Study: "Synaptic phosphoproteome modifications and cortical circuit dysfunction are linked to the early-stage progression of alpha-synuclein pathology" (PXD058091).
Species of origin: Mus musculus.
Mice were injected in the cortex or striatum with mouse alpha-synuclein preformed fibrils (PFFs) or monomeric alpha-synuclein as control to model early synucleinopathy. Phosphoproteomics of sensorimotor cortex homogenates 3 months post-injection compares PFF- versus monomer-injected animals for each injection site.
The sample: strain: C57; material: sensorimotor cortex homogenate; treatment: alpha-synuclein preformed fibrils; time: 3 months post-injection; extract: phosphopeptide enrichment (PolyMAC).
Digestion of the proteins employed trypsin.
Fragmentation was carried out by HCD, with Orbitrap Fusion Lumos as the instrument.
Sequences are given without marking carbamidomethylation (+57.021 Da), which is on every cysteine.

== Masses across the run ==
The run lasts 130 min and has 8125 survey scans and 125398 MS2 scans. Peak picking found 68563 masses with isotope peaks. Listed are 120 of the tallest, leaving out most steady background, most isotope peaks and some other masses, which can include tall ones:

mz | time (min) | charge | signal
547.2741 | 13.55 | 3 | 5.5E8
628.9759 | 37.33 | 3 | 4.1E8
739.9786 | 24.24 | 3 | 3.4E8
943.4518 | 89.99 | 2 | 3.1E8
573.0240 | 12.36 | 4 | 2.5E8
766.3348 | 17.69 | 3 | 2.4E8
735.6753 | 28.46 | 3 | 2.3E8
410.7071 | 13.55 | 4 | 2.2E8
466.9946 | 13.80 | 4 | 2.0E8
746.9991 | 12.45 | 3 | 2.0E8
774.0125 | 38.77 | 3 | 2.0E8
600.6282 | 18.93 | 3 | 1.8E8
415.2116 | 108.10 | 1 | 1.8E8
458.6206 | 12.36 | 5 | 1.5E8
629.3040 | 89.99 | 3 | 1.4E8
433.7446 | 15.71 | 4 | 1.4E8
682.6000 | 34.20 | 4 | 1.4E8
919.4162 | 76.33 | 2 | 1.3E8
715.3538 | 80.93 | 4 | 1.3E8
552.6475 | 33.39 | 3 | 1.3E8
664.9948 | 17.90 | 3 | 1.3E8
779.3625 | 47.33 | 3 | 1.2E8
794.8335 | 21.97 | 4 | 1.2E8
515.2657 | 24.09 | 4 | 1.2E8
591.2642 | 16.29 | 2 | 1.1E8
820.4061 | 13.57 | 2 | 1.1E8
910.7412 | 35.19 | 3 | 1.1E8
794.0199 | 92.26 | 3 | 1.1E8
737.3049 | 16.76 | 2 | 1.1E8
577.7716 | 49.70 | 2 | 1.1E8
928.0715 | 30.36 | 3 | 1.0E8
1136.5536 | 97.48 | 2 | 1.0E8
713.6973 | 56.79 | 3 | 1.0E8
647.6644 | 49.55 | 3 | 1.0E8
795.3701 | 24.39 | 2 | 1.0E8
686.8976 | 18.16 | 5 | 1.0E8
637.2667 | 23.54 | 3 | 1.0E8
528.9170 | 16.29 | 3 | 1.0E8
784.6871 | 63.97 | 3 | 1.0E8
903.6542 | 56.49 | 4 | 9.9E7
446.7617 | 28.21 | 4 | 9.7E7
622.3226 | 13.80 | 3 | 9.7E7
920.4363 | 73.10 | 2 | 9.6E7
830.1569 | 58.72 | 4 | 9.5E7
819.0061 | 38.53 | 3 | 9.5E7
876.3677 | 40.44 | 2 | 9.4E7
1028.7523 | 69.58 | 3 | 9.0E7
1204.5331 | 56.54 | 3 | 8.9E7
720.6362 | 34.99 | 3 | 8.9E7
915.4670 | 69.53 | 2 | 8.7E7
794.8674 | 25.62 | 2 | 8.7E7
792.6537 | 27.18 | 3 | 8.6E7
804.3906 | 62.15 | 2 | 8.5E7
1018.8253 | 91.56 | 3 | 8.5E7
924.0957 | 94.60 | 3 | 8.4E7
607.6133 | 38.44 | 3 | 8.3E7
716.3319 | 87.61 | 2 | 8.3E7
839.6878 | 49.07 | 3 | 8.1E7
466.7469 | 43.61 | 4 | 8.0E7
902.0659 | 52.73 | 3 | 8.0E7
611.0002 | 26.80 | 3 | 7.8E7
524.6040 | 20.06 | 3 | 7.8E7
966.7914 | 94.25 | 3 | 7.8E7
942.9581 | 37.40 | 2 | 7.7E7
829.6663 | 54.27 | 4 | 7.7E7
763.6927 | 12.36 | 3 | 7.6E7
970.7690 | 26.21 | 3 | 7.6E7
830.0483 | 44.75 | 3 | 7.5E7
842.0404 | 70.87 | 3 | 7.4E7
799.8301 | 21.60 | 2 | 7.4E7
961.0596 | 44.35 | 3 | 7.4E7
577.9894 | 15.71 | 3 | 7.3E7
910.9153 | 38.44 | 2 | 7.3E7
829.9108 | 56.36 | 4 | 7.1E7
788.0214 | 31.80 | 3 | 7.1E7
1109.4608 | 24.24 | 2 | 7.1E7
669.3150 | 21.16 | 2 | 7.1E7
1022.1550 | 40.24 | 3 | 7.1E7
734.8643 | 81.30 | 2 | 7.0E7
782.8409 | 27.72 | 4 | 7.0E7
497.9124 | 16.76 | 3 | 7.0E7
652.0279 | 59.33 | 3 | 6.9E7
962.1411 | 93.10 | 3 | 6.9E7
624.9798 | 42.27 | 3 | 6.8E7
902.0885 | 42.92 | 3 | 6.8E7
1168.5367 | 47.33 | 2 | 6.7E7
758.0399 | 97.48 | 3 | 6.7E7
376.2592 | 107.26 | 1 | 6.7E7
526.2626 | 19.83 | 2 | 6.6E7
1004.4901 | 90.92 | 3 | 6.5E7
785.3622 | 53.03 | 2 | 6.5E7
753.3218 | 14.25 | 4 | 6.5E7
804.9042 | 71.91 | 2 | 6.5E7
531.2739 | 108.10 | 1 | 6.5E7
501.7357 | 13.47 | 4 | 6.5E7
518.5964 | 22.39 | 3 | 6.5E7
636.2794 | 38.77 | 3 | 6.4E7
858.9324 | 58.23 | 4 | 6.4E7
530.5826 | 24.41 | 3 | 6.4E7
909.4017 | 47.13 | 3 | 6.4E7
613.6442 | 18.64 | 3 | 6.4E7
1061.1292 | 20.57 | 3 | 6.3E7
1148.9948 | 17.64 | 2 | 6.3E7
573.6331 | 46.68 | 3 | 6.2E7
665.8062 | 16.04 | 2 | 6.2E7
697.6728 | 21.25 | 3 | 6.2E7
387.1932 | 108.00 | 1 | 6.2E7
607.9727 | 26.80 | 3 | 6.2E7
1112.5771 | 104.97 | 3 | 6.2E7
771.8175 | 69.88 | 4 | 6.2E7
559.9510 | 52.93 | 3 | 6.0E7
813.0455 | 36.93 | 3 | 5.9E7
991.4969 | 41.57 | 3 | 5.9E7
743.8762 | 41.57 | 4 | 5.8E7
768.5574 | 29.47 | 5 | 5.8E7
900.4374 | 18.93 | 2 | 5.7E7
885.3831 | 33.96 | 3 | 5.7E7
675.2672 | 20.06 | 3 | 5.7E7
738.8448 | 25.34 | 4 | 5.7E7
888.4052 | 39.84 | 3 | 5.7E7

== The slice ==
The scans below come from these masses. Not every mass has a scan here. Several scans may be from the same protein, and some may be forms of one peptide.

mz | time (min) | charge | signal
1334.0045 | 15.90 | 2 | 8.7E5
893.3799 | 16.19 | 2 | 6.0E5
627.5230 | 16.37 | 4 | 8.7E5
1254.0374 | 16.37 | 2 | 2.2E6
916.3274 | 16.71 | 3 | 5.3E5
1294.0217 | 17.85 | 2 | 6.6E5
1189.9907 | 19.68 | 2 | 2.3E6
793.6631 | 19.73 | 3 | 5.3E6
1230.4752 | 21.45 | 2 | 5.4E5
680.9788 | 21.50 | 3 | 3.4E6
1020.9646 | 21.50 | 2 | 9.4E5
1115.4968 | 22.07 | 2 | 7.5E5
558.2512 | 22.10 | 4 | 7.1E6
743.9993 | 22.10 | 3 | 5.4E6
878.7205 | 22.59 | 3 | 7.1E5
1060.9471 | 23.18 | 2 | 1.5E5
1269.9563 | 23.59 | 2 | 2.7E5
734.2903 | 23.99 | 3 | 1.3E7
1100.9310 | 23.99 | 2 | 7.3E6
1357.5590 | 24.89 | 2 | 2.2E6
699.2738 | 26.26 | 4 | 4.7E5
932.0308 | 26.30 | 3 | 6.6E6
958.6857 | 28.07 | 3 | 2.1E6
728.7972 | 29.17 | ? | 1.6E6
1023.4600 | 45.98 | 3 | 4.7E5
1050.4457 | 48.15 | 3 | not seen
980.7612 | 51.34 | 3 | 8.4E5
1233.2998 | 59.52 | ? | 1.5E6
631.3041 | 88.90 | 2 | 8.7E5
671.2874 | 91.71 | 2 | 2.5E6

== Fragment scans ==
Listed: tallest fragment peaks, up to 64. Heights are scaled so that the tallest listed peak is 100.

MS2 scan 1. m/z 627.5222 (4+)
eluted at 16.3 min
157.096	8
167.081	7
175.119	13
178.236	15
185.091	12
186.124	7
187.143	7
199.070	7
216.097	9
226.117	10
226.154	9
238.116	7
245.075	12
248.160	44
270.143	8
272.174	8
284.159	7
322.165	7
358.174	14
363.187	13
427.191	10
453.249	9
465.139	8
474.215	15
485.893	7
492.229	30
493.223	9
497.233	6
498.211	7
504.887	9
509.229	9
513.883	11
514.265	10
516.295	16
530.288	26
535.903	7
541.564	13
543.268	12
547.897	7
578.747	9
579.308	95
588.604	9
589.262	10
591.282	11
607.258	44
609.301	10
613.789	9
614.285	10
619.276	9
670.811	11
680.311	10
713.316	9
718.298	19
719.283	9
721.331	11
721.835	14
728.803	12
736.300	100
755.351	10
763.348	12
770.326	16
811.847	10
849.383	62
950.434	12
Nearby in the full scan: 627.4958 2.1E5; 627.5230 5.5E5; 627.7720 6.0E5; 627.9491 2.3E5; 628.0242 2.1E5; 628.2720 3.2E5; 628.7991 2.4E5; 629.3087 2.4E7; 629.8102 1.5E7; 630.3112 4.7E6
Leading candidate: KNDGVKESSES(+79.97)TNTTIEDEDTK, very low, 25% or KNDGVKESS(+79.97)ESTNTTIEDEDTK, very low, 25% or KNDGVKES(+79.97)SESTNTTIEDEDTK, very low, 25% or KNDGVKESSEST(+79.97)NTTIEDEDTK, very low, 10%
Localization is not certain.
Source protein: Calcium/calmodulin-dependent protein kinase type II subunit alpha (Camk2a, P11798)
Fragment assignments for the leading candidate: {"157.096": "internal-GV", "216.097": "internal-TN", "226.117": "b2-NH3", "245.075": "internal-ED", "248.160": "y2", "358.174": "b3", "363.187": "y3", "474.215": "y4-H2O", "492.229": "y4", "497.233": "b5-NH3", "514.265": "b5", "607.258": "y5", "718.298": "y6-H2O", "719.283": "y6-NH3", "728.803": "b13^2", "736.300": "y6", "770.326": "b14-H2O^2", "849.383": "y7", "950.434": "y8"}

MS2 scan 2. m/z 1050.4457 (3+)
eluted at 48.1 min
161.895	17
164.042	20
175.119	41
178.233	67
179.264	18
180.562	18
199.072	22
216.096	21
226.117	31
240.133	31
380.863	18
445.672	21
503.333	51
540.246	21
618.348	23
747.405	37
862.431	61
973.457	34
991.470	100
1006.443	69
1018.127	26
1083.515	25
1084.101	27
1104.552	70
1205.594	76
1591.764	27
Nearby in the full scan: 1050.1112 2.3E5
Leading candidate: unidentified

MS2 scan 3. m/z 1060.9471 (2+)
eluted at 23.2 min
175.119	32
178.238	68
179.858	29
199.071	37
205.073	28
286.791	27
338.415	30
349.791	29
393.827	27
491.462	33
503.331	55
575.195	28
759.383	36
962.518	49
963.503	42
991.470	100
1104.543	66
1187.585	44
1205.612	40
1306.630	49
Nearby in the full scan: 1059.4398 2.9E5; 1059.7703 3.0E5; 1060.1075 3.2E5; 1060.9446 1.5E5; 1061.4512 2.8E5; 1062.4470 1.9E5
Leading candidate: ES(+79.97)SESTNTTIEDEDTKVR, low, 40% or ESSES(+79.97)TNTTIEDEDTKVR, very low, 30% or ESS(+79.97)ESTNTTIEDEDTKVR, very low, 15% or ESSEST(+79.97)NTTIEDEDTKVR, very low, 5%
Localization is not certain.
Source protein: Calcium/calmodulin-dependent protein kinase type II subunit alpha (Camk2a, P11798)
Fragment assignments for the leading candidate: {"175.119": "y1", "199.071": "b2-H3PO4", "503.331": "y4", "991.470": "y8", "1104.543": "y9", "1187.585": "y10-H2O", "1205.612": "y10", "1306.630": "y11"}

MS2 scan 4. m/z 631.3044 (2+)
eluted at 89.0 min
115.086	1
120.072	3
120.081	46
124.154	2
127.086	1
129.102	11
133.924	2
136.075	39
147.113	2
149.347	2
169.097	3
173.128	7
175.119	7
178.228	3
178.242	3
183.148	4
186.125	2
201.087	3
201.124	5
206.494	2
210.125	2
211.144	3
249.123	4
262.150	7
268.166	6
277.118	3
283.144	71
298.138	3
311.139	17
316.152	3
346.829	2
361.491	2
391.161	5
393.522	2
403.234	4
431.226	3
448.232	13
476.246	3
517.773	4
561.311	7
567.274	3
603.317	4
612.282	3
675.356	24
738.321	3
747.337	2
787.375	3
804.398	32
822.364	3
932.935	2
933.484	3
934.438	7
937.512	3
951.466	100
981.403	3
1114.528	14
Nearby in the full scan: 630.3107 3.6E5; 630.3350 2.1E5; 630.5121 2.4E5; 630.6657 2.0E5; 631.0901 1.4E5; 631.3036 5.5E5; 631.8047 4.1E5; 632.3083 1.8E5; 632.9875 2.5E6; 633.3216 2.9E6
Leading candidate: FYFENLWSR, very high, 99%
Source protein: Calcium/calmodulin-dependent protein kinase type II subunit alpha (Camk2a, P11798)
Fragment assignments: {"120.081": "imm. F", "136.075": "imm. Y", "175.119": "y1", "249.123": "internal-FE-CO", "262.150": "y2", "277.118": "internal-FE", "283.144": "a2", "311.139": "b2", "391.161": "internal-FEN", "448.232": "y3", "561.311": "y4", "675.356": "y5", "787.375": "y6-NH3", "804.398": "y6", "934.438": "y7-NH3", "951.466": "y7", "1114.528": "y8"}

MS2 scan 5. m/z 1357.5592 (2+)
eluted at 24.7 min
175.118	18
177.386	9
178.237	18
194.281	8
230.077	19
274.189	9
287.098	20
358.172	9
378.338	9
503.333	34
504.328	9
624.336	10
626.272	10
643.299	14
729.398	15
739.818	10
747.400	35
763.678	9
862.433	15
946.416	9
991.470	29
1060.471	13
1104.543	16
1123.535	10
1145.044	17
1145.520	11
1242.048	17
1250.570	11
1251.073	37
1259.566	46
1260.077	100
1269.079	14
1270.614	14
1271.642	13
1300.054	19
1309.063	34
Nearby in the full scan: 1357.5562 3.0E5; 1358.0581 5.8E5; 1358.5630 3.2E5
Leading candidate: NDGVKESSES(+79.97)T(+79.97)NTTIEDEDTKVR, very low, 20% or NDGVKESSES(+79.97)TNTT(+79.97)IEDEDTKVR, very low, 15% or NDGVKESSES(+79.97)TNT(+79.97)TIEDEDTKVR, very low, 15% or NDGVKESSEST(+79.97)NTT(+79.97)IEDEDTKVR, very low, 5%
Localization is not certain.
Source protein: Calcium/calmodulin-dependent protein kinase type II subunit alpha (Camk2a, P11798), if the peptide is right
Fragment assignments for the leading candidate: {"175.118": "y1", "230.077": "b2", "274.189": "y2", "287.098": "b3", "503.333": "y4", "626.272": "b6-NH3", "643.299": "b6", "729.398": "y6-H2O", "747.400": "y6", "862.433": "y7", "946.416": "b9", "991.470": "y8", "1104.543": "y9"}

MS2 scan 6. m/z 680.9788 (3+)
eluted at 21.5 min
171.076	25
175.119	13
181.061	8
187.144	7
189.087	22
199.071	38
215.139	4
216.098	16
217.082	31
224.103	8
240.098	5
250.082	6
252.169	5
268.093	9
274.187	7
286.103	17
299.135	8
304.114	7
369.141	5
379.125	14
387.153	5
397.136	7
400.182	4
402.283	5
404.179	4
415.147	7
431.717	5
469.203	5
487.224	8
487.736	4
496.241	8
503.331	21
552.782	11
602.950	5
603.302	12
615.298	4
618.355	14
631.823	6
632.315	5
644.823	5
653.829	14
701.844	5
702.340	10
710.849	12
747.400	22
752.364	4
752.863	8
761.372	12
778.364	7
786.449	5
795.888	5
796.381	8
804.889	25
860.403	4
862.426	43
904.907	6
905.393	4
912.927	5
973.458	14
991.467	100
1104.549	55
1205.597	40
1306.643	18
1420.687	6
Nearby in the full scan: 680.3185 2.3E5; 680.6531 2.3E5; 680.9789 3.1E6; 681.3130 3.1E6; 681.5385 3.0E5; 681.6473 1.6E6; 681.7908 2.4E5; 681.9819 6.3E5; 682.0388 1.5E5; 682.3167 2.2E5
Leading candidate: ESSESTNTTIEDEDTKVR, very high, 99%
Source protein: Calcium/calmodulin-dependent protein kinase type II subunit alpha (Camk2a, P11798)
Fragment assignments: {"175.119": "y1", "187.144": "internal-TI-CO", "189.087": "a2", "199.071": "b2-H2O", "215.139": "internal-TI", "216.098": "internal-TN", "217.082": "b2", "252.169": "y4^2", "274.187": "y2", "286.103": "b3-H2O", "304.114": "b3", "402.283": "y3", "404.179": "internal-STNT", "415.147": "b4-H2O", "431.717": "y7^2", "496.241": "y8^2", "503.331": "y4", "552.782": "y9^2", "603.302": "y10^2", "618.355": "y5", "644.823": "y11-H2O^2", "653.829": "y11^2", "701.844": "y12-H2O^2", "702.340": "y12-NH3^2", "710.849": "y12^2", "747.400": "y6", "752.364": "y13-H2O^2", "752.863": "y13-NH3^2", "761.372": "y13^2", "795.888": "y14-H2O^2", "796.381": "y14-NH3^2", "804.889": "y14^2", "860.403": "y15-H2O^2", "862.426": "y7", "912.927": "y16^2", "973.458": "y8-H2O", "991.467": "y8", "1104.549": "y9", "1205.597": "y10", "1306.643": "y11", "1420.687": "y12"}

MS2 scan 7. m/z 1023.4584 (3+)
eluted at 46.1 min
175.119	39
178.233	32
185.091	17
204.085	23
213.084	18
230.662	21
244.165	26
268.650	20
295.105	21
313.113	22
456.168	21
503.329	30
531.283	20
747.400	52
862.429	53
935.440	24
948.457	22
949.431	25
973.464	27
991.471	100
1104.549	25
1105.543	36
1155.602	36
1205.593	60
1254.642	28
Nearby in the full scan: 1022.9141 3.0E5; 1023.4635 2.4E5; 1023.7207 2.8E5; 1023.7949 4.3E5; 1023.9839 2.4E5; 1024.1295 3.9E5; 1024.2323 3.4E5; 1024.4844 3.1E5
Leading candidate: KS(+79.97)SSSVQLMESSESTNTTIEDEDTKVR, very low, 15% or KSSSS(+79.97)VQLMESSESTNTTIEDEDTKVR, very low, 15% or KSSS(+79.97)SVQLMESSESTNTTIEDEDTKVR, very low, 10% or KSSSSVQLMESSES(+79.97)TNTTIEDEDTKVR, very low, 10%
Localization is not certain.
Source protein: a variant or close relative of Calcium/calmodulin-dependent protein kinase type II subunit alpha (Camk2a, P11798), if the peptide is right
Fragment assignments for the leading candidate: {"175.119": "y1", "503.329": "y4", "747.400": "y6", "862.429": "y7", "973.464": "y8-H2O", "991.471": "y8", "1104.549": "y9", "1205.593": "y10"}

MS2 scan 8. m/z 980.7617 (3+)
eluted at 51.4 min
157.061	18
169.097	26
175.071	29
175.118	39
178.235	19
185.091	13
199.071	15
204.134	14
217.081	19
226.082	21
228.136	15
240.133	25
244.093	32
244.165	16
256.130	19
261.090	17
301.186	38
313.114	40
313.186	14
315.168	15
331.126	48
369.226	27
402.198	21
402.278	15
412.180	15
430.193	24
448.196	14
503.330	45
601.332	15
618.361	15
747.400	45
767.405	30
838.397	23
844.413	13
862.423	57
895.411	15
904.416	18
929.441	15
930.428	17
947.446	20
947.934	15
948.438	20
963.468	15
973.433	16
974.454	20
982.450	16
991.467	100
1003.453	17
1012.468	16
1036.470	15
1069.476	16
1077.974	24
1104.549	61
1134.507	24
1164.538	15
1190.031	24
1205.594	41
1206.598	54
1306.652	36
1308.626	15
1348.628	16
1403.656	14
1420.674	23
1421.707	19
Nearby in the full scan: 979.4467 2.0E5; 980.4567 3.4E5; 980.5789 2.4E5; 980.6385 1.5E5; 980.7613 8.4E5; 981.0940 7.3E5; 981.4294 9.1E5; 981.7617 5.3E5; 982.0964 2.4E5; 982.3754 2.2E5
Leading candidate: SSSSVQLMESS(+79.97)ESTNTTIEDEDTKVR, low, 40% or SSSSVQLMES(+79.97)SESTNTTIEDEDTKVR, very low, 35% or SSSSVQLMESSES(+79.97)TNTTIEDEDTKVR, very low, 20%
Localization is not certain.
Source protein: a variant or close relative of Calcium/calmodulin-dependent protein kinase type II subunit alpha (Camk2a, P11798)
Fragment assignments for the leading candidate: {"157.061": "b2-H2O", "175.071": "b2", "175.118": "y1", "199.071": "internal-ES-H2O", "217.081": "internal-ES", "228.136": "internal-VQ", "244.093": "b3-H2O", "261.090": "internal-ME", "315.168": "internal-SVQ", "331.126": "b4-H2O", "402.198": "internal-SSVQ", "402.278": "y3", "430.193": "b5-H2O", "448.196": "b5", "503.330": "y4", "601.332": "y5-NH3", "618.361": "y5", "747.400": "y6", "844.413": "y7-H2O", "862.423": "y7", "947.446": "y17-H3PO4^2", "974.454": "y8-NH3", "991.467": "y8", "1036.470": "b10", "1104.549": "y9", "1205.594": "y10", "1206.598": "y10+i", "1306.652": "y11", "1403.656": "y12-NH3", "1420.674": "y12"}

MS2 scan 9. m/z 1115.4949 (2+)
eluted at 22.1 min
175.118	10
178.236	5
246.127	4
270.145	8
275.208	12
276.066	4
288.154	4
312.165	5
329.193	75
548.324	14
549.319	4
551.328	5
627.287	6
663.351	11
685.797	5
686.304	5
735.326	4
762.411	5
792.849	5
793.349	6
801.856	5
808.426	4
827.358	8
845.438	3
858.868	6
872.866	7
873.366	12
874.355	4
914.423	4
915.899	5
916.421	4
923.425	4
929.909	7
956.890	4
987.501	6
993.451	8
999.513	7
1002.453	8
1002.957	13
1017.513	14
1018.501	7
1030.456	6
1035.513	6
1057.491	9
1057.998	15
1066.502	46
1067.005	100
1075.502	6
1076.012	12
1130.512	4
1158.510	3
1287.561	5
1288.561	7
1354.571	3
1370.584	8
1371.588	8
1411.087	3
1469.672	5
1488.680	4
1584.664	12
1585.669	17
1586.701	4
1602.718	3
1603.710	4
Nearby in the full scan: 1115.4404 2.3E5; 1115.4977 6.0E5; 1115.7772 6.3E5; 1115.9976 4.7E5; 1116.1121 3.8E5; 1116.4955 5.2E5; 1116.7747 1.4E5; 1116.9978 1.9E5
Leading candidate: STVASCMHRQET(+79.97)VDCLKK, very high, 99%
Source protein: Calcium/calmodulin-dependent protein kinase type II subunit alpha (Camk2a, P11798)
Fragment assignments: {"270.145": "b3-H2O", "275.208": "y2", "288.154": "b3", "548.324": "y4", "663.351": "y5", "685.797": "b12-H3PO4^2", "686.304": "b12-H3PO4^2+i", "735.326": "b13-H3PO4^2", "762.411": "y6", "792.849": "b14-H3PO4^2", "793.349": "b14-H3PO4^2+i", "872.866": "b15-H3PO4^2", "873.366": "b15-H3PO4^2+i", "874.355": "b8", "993.451": "b17-H3PO4^2", "1030.456": "b9", "1066.502": "precursor-H3PO4^2", "1067.005": "precursor-H3PO4^2+i", "1130.512": "a10", "1158.510": "b10", "1287.561": "b11", "1288.561": "b11+i", "1370.584": "b12-H3PO4", "1371.588": "b12-H3PO4+i", "1469.672": "b13-H3PO4", "1584.664": "b14-H3PO4", "1585.669": "b14-H3PO4+i"}

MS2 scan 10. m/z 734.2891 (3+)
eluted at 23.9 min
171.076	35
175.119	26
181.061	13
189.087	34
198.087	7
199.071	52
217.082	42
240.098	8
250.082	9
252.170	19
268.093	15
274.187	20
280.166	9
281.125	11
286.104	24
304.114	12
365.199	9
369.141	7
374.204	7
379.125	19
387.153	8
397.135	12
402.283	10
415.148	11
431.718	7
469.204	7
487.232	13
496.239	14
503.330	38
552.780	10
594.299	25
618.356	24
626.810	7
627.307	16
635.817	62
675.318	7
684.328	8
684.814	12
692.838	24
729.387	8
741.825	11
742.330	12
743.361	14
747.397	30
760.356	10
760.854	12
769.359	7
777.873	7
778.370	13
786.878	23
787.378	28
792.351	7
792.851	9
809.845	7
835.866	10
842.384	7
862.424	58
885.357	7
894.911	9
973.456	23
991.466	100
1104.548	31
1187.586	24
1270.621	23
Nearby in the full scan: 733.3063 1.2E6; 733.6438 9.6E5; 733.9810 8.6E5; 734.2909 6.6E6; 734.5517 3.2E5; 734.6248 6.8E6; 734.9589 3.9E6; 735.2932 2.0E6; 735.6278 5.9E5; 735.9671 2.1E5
Against scan 6, this peptide measures about 159.93 Da heavier. Recurring here: scan 6's y5, y6, y7, y7^2, y8, y8^2, y9 and y9^2.
Leading candidate: ESSESTNT(+79.97)T(+79.97)IEDEDTKVR, high, 85% or ESSEST(+79.97)NTT(+79.97)IEDEDTKVR, very low, 10%
Localization is not certain.
Source protein: Calcium/calmodulin-dependent protein kinase type II subunit alpha (Camk2a, P11798)
Fragment assignments for the leading candidate: {"175.119": "y1", "189.087": "a2", "199.071": "b2-H2O", "217.082": "b2", "252.170": "y4^2", "274.187": "y2", "286.104": "b3-H2O", "304.114": "b3", "365.199": "y6-H2O^2", "374.204": "y6^2", "402.283": "y3", "415.148": "b4-H2O", "431.718": "y7^2", "487.232": "y8-H2O^2", "496.239": "y8^2", "503.330": "y4", "552.780": "y9^2", "594.299": "y10-H3PO4^2", "618.356": "y5", "729.387": "y6-H2O", "741.825": "y12-H3PO4^2", "742.330": "y12-H3PO4^2+i", "747.397": "y6", "792.351": "y13-H3PO4^2", "792.851": "y13-H3PO4^2+i", "835.866": "y14-H3PO4^2", "862.424": "y7", "973.456": "y8-H2O", "991.466": "y8", "1104.548": "y9", "1187.586": "y10-H3PO4"}

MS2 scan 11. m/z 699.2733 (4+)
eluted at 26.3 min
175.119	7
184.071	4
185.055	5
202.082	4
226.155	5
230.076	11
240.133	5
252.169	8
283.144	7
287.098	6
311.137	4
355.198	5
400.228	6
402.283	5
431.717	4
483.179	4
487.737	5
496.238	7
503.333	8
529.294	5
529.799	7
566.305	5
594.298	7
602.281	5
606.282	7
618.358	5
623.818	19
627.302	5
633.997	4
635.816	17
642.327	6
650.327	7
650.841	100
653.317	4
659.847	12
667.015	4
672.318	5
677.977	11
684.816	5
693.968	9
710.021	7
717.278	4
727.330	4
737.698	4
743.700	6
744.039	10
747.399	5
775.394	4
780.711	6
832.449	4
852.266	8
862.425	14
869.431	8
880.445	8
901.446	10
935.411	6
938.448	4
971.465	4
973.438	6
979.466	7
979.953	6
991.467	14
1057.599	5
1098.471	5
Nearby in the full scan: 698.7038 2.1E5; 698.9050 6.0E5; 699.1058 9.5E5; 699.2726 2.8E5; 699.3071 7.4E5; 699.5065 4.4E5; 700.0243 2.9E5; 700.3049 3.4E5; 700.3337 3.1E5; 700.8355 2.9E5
Leading candidate: NDGVKESS(+79.97)ES(+79.97)TNTT(+79.97)IEDEDTKVR, very low, 10% or NDGVKESSES(+79.97)TNT(+79.97)T(+79.97)IEDEDTKVR, very low, 10% or NDGVKES(+79.97)S(+79.97)ESTNTT(+79.97)IEDEDTKVR, very low, 10% or NDGVKESS(+79.97)ESTNT(+79.97)T(+79.97)IEDEDTKVR, very low, 10%
Localization is not certain.
Source protein: Calcium/calmodulin-dependent protein kinase type II subunit alpha (Camk2a, P11798), if the peptide is right
Fragment assignments for the leading candidate: {"175.119": "y1", "202.082": "a2", "230.076": "b2", "252.169": "y4^2", "287.098": "b3", "402.283": "y3", "431.717": "y7^2", "496.238": "y8^2", "503.333": "y4", "594.298": "y10-H3PO4^2", "618.358": "y5", "747.399": "y6", "862.425": "y7", "991.467": "y8"}

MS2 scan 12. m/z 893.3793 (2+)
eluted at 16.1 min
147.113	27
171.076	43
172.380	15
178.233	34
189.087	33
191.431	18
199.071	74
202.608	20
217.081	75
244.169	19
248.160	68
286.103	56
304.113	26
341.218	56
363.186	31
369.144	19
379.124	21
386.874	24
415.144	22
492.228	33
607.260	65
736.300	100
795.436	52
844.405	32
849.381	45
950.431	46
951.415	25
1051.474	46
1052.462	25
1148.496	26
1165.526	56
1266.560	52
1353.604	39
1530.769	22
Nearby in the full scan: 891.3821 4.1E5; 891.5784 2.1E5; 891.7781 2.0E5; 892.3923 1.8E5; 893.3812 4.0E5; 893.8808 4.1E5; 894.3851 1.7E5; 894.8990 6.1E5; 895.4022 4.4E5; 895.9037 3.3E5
Compared with scan 6, this peptide measures about 255.17 Da lighter. Recurring here: scan 6's b2 and b3. Moved by the same mass: scan 6's y3 to 147.113 (y1 here), y4 to 248.160 (y2 here), y5 to 363.186 (y3 here), y6 to 492.228 (y4 here), y7 to 607.260 (y5 here).
Leading candidate: ESSESTNTTIEDEDTK, very high, 99%
Source protein: Calcium/calmodulin-dependent protein kinase type II subunit alpha (Camk2a, P11798)
Fragment assignments: {"147.113": "y1", "189.087": "a2", "199.071": "b2-H2O", "217.081": "b2", "248.160": "y2", "286.103": "b3-H2O", "304.113": "b3", "363.186": "y3", "415.144": "b4-H2O", "492.228": "y4", "607.260": "y5", "736.300": "y6", "849.381": "y7", "950.431": "y8", "1051.474": "y9", "1148.496": "y10-NH3", "1165.526": "y10", "1266.560": "y11", "1353.604": "y12"}

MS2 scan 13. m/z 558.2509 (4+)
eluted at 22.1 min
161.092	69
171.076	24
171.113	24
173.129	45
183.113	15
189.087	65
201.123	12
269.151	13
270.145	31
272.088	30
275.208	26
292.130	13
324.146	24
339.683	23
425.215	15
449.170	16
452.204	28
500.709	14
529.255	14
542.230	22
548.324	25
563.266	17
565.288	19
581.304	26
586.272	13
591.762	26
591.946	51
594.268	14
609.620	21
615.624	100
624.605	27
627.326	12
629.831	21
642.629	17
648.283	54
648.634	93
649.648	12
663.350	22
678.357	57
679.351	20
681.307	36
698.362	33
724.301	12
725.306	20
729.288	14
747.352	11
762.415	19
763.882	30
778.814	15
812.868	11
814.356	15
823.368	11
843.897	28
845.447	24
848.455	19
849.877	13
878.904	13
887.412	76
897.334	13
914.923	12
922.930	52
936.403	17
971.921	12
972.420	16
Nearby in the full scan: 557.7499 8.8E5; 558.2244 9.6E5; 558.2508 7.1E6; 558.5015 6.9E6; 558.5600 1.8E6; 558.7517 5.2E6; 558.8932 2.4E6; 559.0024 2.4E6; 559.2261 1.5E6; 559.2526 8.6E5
The same neutral mass as scan 9, in a different charge state and at about the same time. The peaks in common include that scan's y2, y4, y5 and y6.
Leading candidate: STVASCMHRQET(+79.97)VDCLKK, very high, 99%
Source protein: Calcium/calmodulin-dependent protein kinase type II subunit alpha (Camk2a, P11798)
Fragment assignments: {"161.092": "a2", "171.076": "b2-H2O", "171.113": "internal-VA", "173.129": "internal-TV-CO", "183.113": "internal-TV-H2O", "189.087": "b2", "201.123": "internal-TV", "270.145": "b3-H2O", "275.208": "y2", "548.324": "y4", "591.762": "y9-H2O^2", "624.605": "y14^3", "629.831": "y10-H3PO4^2", "648.283": "y15^3", "663.350": "y5", "681.307": "y16^3", "698.362": "y11-H3PO4^2", "747.352": "y11^2", "762.415": "y6", "763.882": "y12-H3PO4^2", "812.868": "y12^2", "843.897": "y13-H3PO4^2", "887.412": "y14-H3PO4^2", "922.930": "y15-H3PO4^2", "936.403": "y14^2", "971.921": "y15^2", "972.420": "y15^2+i"}

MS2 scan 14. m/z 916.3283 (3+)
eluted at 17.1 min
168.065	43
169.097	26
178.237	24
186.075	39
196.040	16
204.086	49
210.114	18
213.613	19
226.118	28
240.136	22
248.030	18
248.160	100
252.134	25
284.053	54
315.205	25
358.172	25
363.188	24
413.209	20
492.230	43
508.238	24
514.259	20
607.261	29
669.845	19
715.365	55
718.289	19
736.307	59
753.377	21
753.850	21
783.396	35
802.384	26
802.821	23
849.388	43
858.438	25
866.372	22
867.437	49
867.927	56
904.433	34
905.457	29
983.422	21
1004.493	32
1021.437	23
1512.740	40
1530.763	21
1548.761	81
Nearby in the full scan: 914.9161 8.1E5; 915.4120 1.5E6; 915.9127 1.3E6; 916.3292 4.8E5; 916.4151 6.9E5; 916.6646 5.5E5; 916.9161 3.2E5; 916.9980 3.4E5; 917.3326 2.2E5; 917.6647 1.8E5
Leading candidate: KNDGVKESS(+79.97)ES(+79.97)T(+79.97)NT(+79.97)TIEDEDTK, very low, 35% or KNDGVKES(+79.97)S(+79.97)ES(+79.97)TNT(+79.97)TIEDEDTK, very low, 5% or KNDGVKESS(+79.97)ES(+79.97)T(+79.97)NTT(+79.97)IEDEDTK, very low, 5% or KNDGVKES(+79.97)SES(+79.97)T(+79.97)NT(+79.97)TIEDEDTK, very low, 5%
Localization is not certain.
Source protein: Calcium/calmodulin-dependent protein kinase type II subunit alpha (Camk2a, P11798), if the peptide is right
Fragment assignments for the leading candidate: {"226.118": "b2-NH3", "248.160": "y2", "358.172": "b3", "363.188": "y3", "492.230": "y4", "514.259": "b5", "607.261": "y5", "718.289": "y6-H2O", "736.307": "y6", "753.377": "b7-H2O", "849.388": "y7", "858.438": "b8"}

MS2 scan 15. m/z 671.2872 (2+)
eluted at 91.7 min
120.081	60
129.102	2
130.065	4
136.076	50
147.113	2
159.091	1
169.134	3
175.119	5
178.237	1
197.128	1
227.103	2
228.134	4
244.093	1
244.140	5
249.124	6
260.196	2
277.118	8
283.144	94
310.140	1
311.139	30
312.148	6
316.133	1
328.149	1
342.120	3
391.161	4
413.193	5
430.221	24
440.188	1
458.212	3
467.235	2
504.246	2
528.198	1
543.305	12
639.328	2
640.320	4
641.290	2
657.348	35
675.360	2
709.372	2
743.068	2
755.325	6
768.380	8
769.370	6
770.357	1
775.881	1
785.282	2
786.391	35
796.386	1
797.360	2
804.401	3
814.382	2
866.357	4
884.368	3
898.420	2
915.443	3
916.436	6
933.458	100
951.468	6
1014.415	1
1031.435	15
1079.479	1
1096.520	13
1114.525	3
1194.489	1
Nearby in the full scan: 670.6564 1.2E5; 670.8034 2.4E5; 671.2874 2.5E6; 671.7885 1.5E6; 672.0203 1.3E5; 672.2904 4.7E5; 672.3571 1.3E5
Against scan 4, this peptide measures about 79.97 Da heavier. The peaks in common include that scan's b2 and y1. Moved by the same mass: that scan's y2 to 342.120, y3 to 528.198, y4 to 641.290, y5 to 755.325, y6 to 884.368.
Leading candidate: FYFENLWS(+79.97)R, very high, 99%
Source protein: Calcium/calmodulin-dependent protein kinase type II subunit alpha (Camk2a, P11798)
Fragment assignments: {"120.081": "imm. F", "136.076": "imm. Y", "159.091": "imm. W", "175.119": "y1", "228.134": "internal-NL", "244.093": "internal-EN", "244.140": "y2-H3PO4", "249.124": "internal-FE-CO", "277.118": "internal-FE", "283.144": "a2", "311.139": "b2", "342.120": "y2", "391.161": "internal-FEN", "430.221": "a3", "458.212": "b3", "467.235": "y7-H3PO4^2", "504.246": "internal-FENL", "528.198": "y3", "543.305": "y4-H3PO4", "641.290": "y4", "657.348": "y5-H3PO4", "755.325": "y5", "786.391": "y6-H3PO4", "797.360": "b6-NH3", "814.382": "b6", "866.357": "y6-H2O", "884.368": "y6", "933.458": "y7-H3PO4", "1014.415": "y7-NH3", "1031.435": "y7", "1096.520": "y8-H3PO4", "1194.489": "y8"}

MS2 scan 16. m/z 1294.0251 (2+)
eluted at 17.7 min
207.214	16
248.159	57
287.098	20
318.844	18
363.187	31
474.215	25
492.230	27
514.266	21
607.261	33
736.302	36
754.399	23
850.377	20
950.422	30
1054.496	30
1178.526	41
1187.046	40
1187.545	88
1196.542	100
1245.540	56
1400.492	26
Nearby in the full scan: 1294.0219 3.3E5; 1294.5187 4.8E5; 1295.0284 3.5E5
Leading candidate: KNDGVKES(+79.97)SES(+79.97)TNTTIEDEDTK, very low, 15% or KNDGVKESS(+79.97)ES(+79.97)TNTTIEDEDTK, very low, 10% or KNDGVKES(+79.97)S(+79.97)ESTNTTIEDEDTK, very low, 10% or KNDGVKES(+79.97)SESTNT(+79.97)TIEDEDTK, very low, 5%
Localization is not certain.
Source protein: Calcium/calmodulin-dependent protein kinase type II subunit alpha (Camk2a, P11798), if the peptide is right
Fragment assignments for the leading candidate: {"248.159": "y2", "287.098": "internal-NDG", "363.187": "y3", "474.215": "y4-H2O", "492.230": "y4", "514.266": "b5", "607.261": "y5", "736.302": "y6", "950.422": "y8"}

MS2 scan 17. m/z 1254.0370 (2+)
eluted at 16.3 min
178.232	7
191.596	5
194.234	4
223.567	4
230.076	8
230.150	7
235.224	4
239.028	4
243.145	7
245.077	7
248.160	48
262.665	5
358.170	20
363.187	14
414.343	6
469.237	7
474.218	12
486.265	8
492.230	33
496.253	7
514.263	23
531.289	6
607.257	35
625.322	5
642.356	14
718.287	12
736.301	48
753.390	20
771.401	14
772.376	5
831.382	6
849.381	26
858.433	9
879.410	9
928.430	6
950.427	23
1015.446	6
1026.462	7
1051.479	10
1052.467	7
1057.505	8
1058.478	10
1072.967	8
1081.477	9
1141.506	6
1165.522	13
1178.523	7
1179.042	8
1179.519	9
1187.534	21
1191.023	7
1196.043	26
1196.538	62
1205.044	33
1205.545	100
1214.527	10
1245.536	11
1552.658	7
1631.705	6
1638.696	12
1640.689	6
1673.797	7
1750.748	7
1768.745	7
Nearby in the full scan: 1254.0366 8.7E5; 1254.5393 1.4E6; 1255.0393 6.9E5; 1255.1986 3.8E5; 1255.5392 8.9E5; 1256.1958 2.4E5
Leading candidate: KNDGVKESSES(+79.97)TNTTIEDEDTK, very low, 35% or KNDGVKESS(+79.97)ESTNTTIEDEDTK, very low, 30% or KNDGVKESSEST(+79.97)NTTIEDEDTK, very low, 30%
Localization is not certain.
Source protein: Calcium/calmodulin-dependent protein kinase type II subunit alpha (Camk2a, P11798)
Fragment assignments for the leading candidate: {"230.076": "internal-ND", "230.150": "y2-H2O", "243.145": "b2", "245.077": "internal-ED", "248.160": "y2", "358.170": "b3", "363.187": "y3", "474.218": "y4-H2O", "486.265": "a5", "492.230": "y4", "496.253": "b5-H2O", "514.263": "b5", "607.257": "y5", "642.356": "b6", "718.287": "y6-H2O", "736.301": "y6", "753.390": "b7-H2O", "771.401": "b7", "831.382": "y7-H2O", "849.381": "y7", "858.433": "b8", "928.430": "b9-NH3", "950.427": "y8", "1026.462": "y19-H3PO4^2", "1051.479": "y9", "1081.477": "b20-H3PO4^2", "1165.522": "y10", "1205.044": "precursor-H3PO4^2", "1245.536": "precursor-NH3^2", "1638.696": "y15-H3PO4", "1640.689": "b15-H2O", "1673.797": "b16-H3PO4"}

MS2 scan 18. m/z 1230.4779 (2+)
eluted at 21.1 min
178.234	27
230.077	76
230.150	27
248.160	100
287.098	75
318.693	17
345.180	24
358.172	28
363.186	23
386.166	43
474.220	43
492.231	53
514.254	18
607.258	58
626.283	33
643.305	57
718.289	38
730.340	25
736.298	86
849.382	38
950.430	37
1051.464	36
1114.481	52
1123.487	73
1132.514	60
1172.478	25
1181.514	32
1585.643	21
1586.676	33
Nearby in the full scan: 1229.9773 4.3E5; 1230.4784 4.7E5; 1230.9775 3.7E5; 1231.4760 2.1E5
Leading candidate: NDGVKESS(+79.97)ES(+79.97)TNTTIEDEDTK with an M+1 precursor, low, 55% or NDGVKESS(+79.97)EST(+79.97)NTTIEDEDTK with an M+1 precursor, very low, 15% or NDGVKES(+79.97)SES(+79.97)TNTTIEDEDTK with an M+1 precursor, very low, 10% or NDGVKESSES(+79.97)T(+79.97)NTTIEDEDTK with an M+1 precursor, very low, 10%
Localization is not certain.
Source protein: Calcium/calmodulin-dependent protein kinase type II subunit alpha (Camk2a, P11798)
Fragment assignments for the leading candidate: {"230.077": "b2", "230.150": "y2-H2O", "248.160": "y2", "287.098": "b3", "345.180": "y3-H2O", "358.172": "a4", "363.186": "y3", "386.166": "b4", "474.220": "y4-H2O", "492.231": "y4", "607.258": "y5", "626.283": "b6-NH3", "643.305": "b6", "718.289": "y6-H2O", "730.340": "b7", "736.298": "y6", "849.382": "y7", "950.430": "y8"}

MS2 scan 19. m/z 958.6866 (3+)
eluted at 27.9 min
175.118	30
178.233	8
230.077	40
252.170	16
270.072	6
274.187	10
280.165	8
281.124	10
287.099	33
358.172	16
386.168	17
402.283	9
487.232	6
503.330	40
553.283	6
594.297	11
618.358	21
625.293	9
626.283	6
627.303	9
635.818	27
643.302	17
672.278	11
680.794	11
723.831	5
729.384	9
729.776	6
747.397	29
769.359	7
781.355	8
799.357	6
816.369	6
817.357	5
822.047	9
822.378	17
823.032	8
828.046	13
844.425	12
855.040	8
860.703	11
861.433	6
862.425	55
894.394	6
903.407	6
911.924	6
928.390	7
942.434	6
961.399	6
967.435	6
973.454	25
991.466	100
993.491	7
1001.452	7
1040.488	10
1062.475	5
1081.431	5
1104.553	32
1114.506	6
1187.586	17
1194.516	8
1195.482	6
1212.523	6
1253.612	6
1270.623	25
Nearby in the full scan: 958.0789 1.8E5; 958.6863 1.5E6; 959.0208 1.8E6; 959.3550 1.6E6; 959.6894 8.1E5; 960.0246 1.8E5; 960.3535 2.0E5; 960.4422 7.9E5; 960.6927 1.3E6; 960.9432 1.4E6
Leading candidate: NDGVKESS(+79.97)ES(+79.97)T(+79.97)NTT(+79.97)IEDEDTKVR, very low, 25% or NDGVKESS(+79.97)ES(+79.97)TNT(+79.97)T(+79.97)IEDEDTKVR, very low, 15% or NDGVKES(+79.97)SES(+79.97)T(+79.97)NTT(+79.97)IEDEDTKVR, very low, 15% or NDGVKES(+79.97)SES(+79.97)TNT(+79.97)T(+79.97)IEDEDTKVR, very low, 10%
Localization is not certain.
Source protein: Calcium/calmodulin-dependent protein kinase type II subunit alpha (Camk2a, P11798), if the peptide is right
Fragment assignments for the leading candidate: {"175.118": "y1", "230.077": "b2", "252.170": "y4^2", "270.072": "b3-NH3", "274.187": "y2", "287.099": "b3", "358.172": "a4", "386.168": "b4", "402.283": "y3", "487.232": "y8-H2O^2", "503.330": "y4", "594.297": "y10-H3PO4^2", "618.358": "y5", "625.293": "b6-H2O", "626.283": "b6-NH3", "643.302": "b6", "729.384": "y6-H2O", "747.397": "y6", "799.357": "b8-H3PO4", "844.425": "y7-H2O", "862.425": "y7", "928.390": "b9-H3PO4", "973.454": "y8-H2O", "991.466": "y8", "1104.553": "y9", "1187.586": "y10-H3PO4"}

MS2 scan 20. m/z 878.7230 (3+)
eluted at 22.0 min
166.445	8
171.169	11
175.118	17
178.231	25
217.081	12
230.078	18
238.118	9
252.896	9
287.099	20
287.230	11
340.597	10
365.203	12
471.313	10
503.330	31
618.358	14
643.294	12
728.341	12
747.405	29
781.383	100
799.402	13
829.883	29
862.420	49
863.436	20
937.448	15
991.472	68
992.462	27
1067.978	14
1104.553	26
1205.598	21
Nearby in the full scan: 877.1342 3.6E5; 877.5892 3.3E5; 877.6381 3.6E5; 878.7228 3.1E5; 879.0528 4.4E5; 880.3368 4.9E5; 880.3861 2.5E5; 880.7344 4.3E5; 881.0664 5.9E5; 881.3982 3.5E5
Leading candidate: NDGVKESSES(+79.97)TNTTIEDEDTKVR, very low, 25% or NDGVKESS(+79.97)ESTNTTIEDEDTKVR, very low, 25% or NDGVKES(+79.97)SESTNTTIEDEDTKVR, very low, 25% or NDGVKESSEST(+79.97)NTTIEDEDTKVR, very low, 15%
Localization is not certain.
Source protein: Calcium/calmodulin-dependent protein kinase type II subunit alpha (Camk2a, P11798)
Fragment assignments for the leading candidate: {"175.118": "y1", "217.081": "internal-ES", "230.078": "b2", "287.099": "b3", "365.203": "y6-H2O^2", "503.330": "y4", "618.358": "y5", "643.294": "b6", "747.405": "y6", "862.420": "y7", "991.472": "y8", "1104.553": "y9", "1205.598": "y10"}

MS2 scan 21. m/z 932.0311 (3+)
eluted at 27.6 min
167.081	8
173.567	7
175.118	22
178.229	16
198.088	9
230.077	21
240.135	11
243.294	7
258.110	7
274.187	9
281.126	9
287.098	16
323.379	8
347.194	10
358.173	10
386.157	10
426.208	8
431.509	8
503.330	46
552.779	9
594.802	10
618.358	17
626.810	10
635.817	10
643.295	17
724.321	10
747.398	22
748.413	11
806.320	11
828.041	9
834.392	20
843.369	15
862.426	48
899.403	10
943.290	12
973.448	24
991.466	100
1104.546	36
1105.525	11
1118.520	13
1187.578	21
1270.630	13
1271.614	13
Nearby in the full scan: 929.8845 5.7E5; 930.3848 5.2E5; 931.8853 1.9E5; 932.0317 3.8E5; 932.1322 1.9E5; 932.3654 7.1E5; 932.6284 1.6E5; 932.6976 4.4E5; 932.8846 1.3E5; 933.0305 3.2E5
Leading candidate: NDGVKES(+79.97)S(+79.97)ES(+79.97)TNTTIEDEDTKVR, very low, 15% or NDGVKESS(+79.97)ES(+79.97)T(+79.97)NTTIEDEDTKVR, very low, 10% or NDGVKES(+79.97)SES(+79.97)T(+79.97)NTTIEDEDTKVR, very low, 10% or NDGVKES(+79.97)S(+79.97)EST(+79.97)NTTIEDEDTKVR, very low, 10%
Localization is not certain.
Source protein: Calcium/calmodulin-dependent protein kinase type II subunit alpha (Camk2a, P11798), if the peptide is right
Fragment assignments for the leading candidate: {"175.118": "y1", "230.077": "b2", "274.187": "y2", "287.098": "b3", "503.330": "y4", "552.779": "y9^2", "618.358": "y5", "747.398": "y6", "862.426": "y7", "973.448": "y8-H2O", "991.466": "y8", "1104.546": "y9", "1187.578": "y10-H2O"}

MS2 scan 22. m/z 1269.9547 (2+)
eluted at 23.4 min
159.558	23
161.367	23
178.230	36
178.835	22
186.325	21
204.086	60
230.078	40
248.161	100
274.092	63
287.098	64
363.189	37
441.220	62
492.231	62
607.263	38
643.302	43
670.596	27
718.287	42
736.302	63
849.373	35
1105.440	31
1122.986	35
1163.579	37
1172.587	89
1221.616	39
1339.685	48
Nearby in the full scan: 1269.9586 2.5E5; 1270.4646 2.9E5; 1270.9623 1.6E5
Leading candidate: NDGVKES(+79.97)S(+79.97)ES(+79.97)TNTTIEDEDTK, very low, 20% or NDGVKES(+79.97)S(+79.97)EST(+79.97)NTTIEDEDTK, very low, 10% or NDGVKESS(+79.97)ES(+79.97)T(+79.97)NTTIEDEDTK, very low, 10% or NDGVKES(+79.97)SES(+79.97)T(+79.97)NTTIEDEDTK, very low, 10%
Localization is not certain.
Source protein: Calcium/calmodulin-dependent protein kinase type II subunit alpha (Camk2a, P11798), if the peptide is right
Fragment assignments for the leading candidate: {"230.078": "b2", "248.161": "y2", "287.098": "b3", "363.189": "y3", "492.231": "y4", "607.263": "y5", "643.302": "b6", "718.287": "y6-H2O", "736.302": "y6"}

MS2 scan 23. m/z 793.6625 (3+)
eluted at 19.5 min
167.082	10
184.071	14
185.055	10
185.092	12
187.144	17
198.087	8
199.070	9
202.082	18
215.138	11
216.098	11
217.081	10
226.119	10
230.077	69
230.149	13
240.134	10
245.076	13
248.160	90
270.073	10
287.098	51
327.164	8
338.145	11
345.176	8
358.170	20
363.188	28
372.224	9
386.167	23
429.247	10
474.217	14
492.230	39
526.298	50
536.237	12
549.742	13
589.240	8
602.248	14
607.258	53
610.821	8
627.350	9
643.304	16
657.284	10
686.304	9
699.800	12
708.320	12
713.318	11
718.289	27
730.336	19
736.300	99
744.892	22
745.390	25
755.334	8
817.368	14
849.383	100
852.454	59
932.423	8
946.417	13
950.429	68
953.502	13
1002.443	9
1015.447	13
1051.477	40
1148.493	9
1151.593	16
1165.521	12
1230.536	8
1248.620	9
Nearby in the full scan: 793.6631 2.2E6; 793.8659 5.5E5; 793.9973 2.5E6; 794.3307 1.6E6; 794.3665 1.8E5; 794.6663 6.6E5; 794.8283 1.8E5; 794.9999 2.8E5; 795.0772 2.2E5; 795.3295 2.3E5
Compared with scan 12, this peptide measures about 593.22 Da heavier. Recurring here: scan 12's y3, y4, y5, y6, y7, y8, y9 and y10.
Leading candidate: NDGVKESSES(+79.97)TNTTIEDEDTK, high, 85% or NDGVKESSEST(+79.97)NTTIEDEDTK, very low, 10%
Localization is not certain.
Source protein: Calcium/calmodulin-dependent protein kinase type II subunit alpha (Camk2a, P11798)
Fragment assignments for the leading candidate: {"187.144": "internal-TI-CO", "198.087": "internal-TN-H2O", "199.070": "internal-ES-H2O", "202.082": "a2", "215.138": "internal-TI", "216.098": "internal-TN", "217.081": "internal-ES", "230.077": "b2", "230.149": "y2-H2O", "245.076": "internal-ED", "248.160": "y2", "270.073": "b3-NH3", "287.098": "b3", "345.176": "y3-H2O", "358.170": "a4", "363.188": "y3", "386.167": "b4", "474.217": "y4-H2O", "492.230": "y4", "589.240": "y5-H2O", "607.258": "y5", "643.304": "b6", "718.289": "y6-H2O", "730.336": "b7", "736.300": "y6", "817.368": "b8", "849.383": "y7", "932.423": "y8-H2O", "946.417": "b9", "950.429": "y8", "1051.477": "y9", "1148.493": "y10-NH3", "1165.521": "y10"}

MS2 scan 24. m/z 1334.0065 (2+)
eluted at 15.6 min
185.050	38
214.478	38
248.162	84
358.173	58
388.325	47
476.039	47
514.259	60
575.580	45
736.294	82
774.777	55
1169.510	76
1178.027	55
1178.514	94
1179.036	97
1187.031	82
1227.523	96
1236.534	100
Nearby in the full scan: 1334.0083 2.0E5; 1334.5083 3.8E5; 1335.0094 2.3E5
Leading candidate: unidentified

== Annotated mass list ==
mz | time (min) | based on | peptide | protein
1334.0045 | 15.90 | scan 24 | unlabelled | -
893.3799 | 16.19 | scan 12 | ESSESTNTTIEDEDTK | Camk2a
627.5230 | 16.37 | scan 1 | KNDGVKESSES(+79.97)TNTTIEDEDTK (site uncertain) | Camk2a
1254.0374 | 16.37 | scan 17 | KNDGVKESSES(+79.97)TNTTIEDEDTK (site uncertain) | Camk2a
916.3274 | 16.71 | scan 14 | KNDGVKESS(+79.97)ES(+79.97)T(+79.97)NT(+79.97)TIEDEDTK (only a guess) | Camk2a, if the peptide is right
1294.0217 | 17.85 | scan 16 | KNDGVKES(+79.97)SES(+79.97)TNTTIEDEDTK (only a guess) | Camk2a, if the peptide is right
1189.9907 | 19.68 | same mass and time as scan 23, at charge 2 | NDGVKESSES(+79.97)TNTTIEDEDTK (site uncertain) | Camk2a
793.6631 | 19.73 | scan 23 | NDGVKESSES(+79.97)TNTTIEDEDTK (site uncertain) | Camk2a
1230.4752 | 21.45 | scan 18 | NDGVKESS(+79.97)ES(+79.97)TNTTIEDEDTK with an M+1 precursor (site uncertain) | Camk2a
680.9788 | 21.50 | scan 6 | ESSESTNTTIEDEDTKVR | Camk2a
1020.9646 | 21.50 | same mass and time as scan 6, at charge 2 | ESSESTNTTIEDEDTKVR | Camk2a
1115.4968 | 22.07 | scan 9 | STVASCMHRQET(+79.97)VDCLKK | Camk2a
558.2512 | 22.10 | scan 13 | STVASCMHRQET(+79.97)VDCLKK | Camk2a
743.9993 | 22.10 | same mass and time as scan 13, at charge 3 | STVASCMHRQET(+79.97)VDCLKK | Camk2a
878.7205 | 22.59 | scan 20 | NDGVKESSES(+79.97)TNTTIEDEDTKVR (site uncertain) | Camk2a
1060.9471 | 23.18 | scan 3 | ES(+79.97)SESTNTTIEDEDTKVR (site uncertain) | Camk2a
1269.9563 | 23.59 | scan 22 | NDGVKES(+79.97)S(+79.97)ES(+79.97)TNTTIEDEDTK (only a guess) | Camk2a, if the peptide is right
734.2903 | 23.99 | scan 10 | ESSESTNT(+79.97)T(+79.97)IEDEDTKVR (site uncertain) | Camk2a
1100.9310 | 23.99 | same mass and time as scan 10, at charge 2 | ESSESTNT(+79.97)T(+79.97)IEDEDTKVR (site uncertain) | Camk2a
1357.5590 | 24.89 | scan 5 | NDGVKESSES(+79.97)T(+79.97)NTTIEDEDTKVR (only a guess) | Camk2a, if the peptide is right
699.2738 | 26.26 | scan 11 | NDGVKESS(+79.97)ES(+79.97)TNTT(+79.97)IEDEDTKVR (only a guess) | Camk2a, if the peptide is right
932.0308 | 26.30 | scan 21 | NDGVKES(+79.97)S(+79.97)ES(+79.97)TNTTIEDEDTKVR (only a guess) | Camk2a, if the peptide is right
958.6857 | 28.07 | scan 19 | NDGVKESS(+79.97)ES(+79.97)T(+79.97)NTT(+79.97)IEDEDTKVR (only a guess) | Camk2a, if the peptide is right
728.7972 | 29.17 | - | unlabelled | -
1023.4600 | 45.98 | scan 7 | KS(+79.97)SSSVQLMESSESTNTTIEDEDTKVR (only a guess) | a variant or close relative of Camk2a, if the peptide is right
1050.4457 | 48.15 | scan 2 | unlabelled | -
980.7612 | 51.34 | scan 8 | SSSSVQLMESS(+79.97)ESTNTTIEDEDTKVR (site uncertain) | a variant or close relative of Camk2a
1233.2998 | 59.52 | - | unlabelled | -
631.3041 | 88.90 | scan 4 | FYFENLWSR | Camk2a
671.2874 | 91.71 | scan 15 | FYFENLWS(+79.97)R | Camk2a

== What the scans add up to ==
- Scans 1, 3, 4, 6, 8, 9, 10, 12, 13, 15, 17, 18, 20 and 23: 8 peptides of Calcium/calmodulin-dependent protein kinase type II subunit alpha (Camk2a, P11798) or of its close relatives. Scans 5, 7, 11, 14, 16, 19, 21 and 22 may belong here too.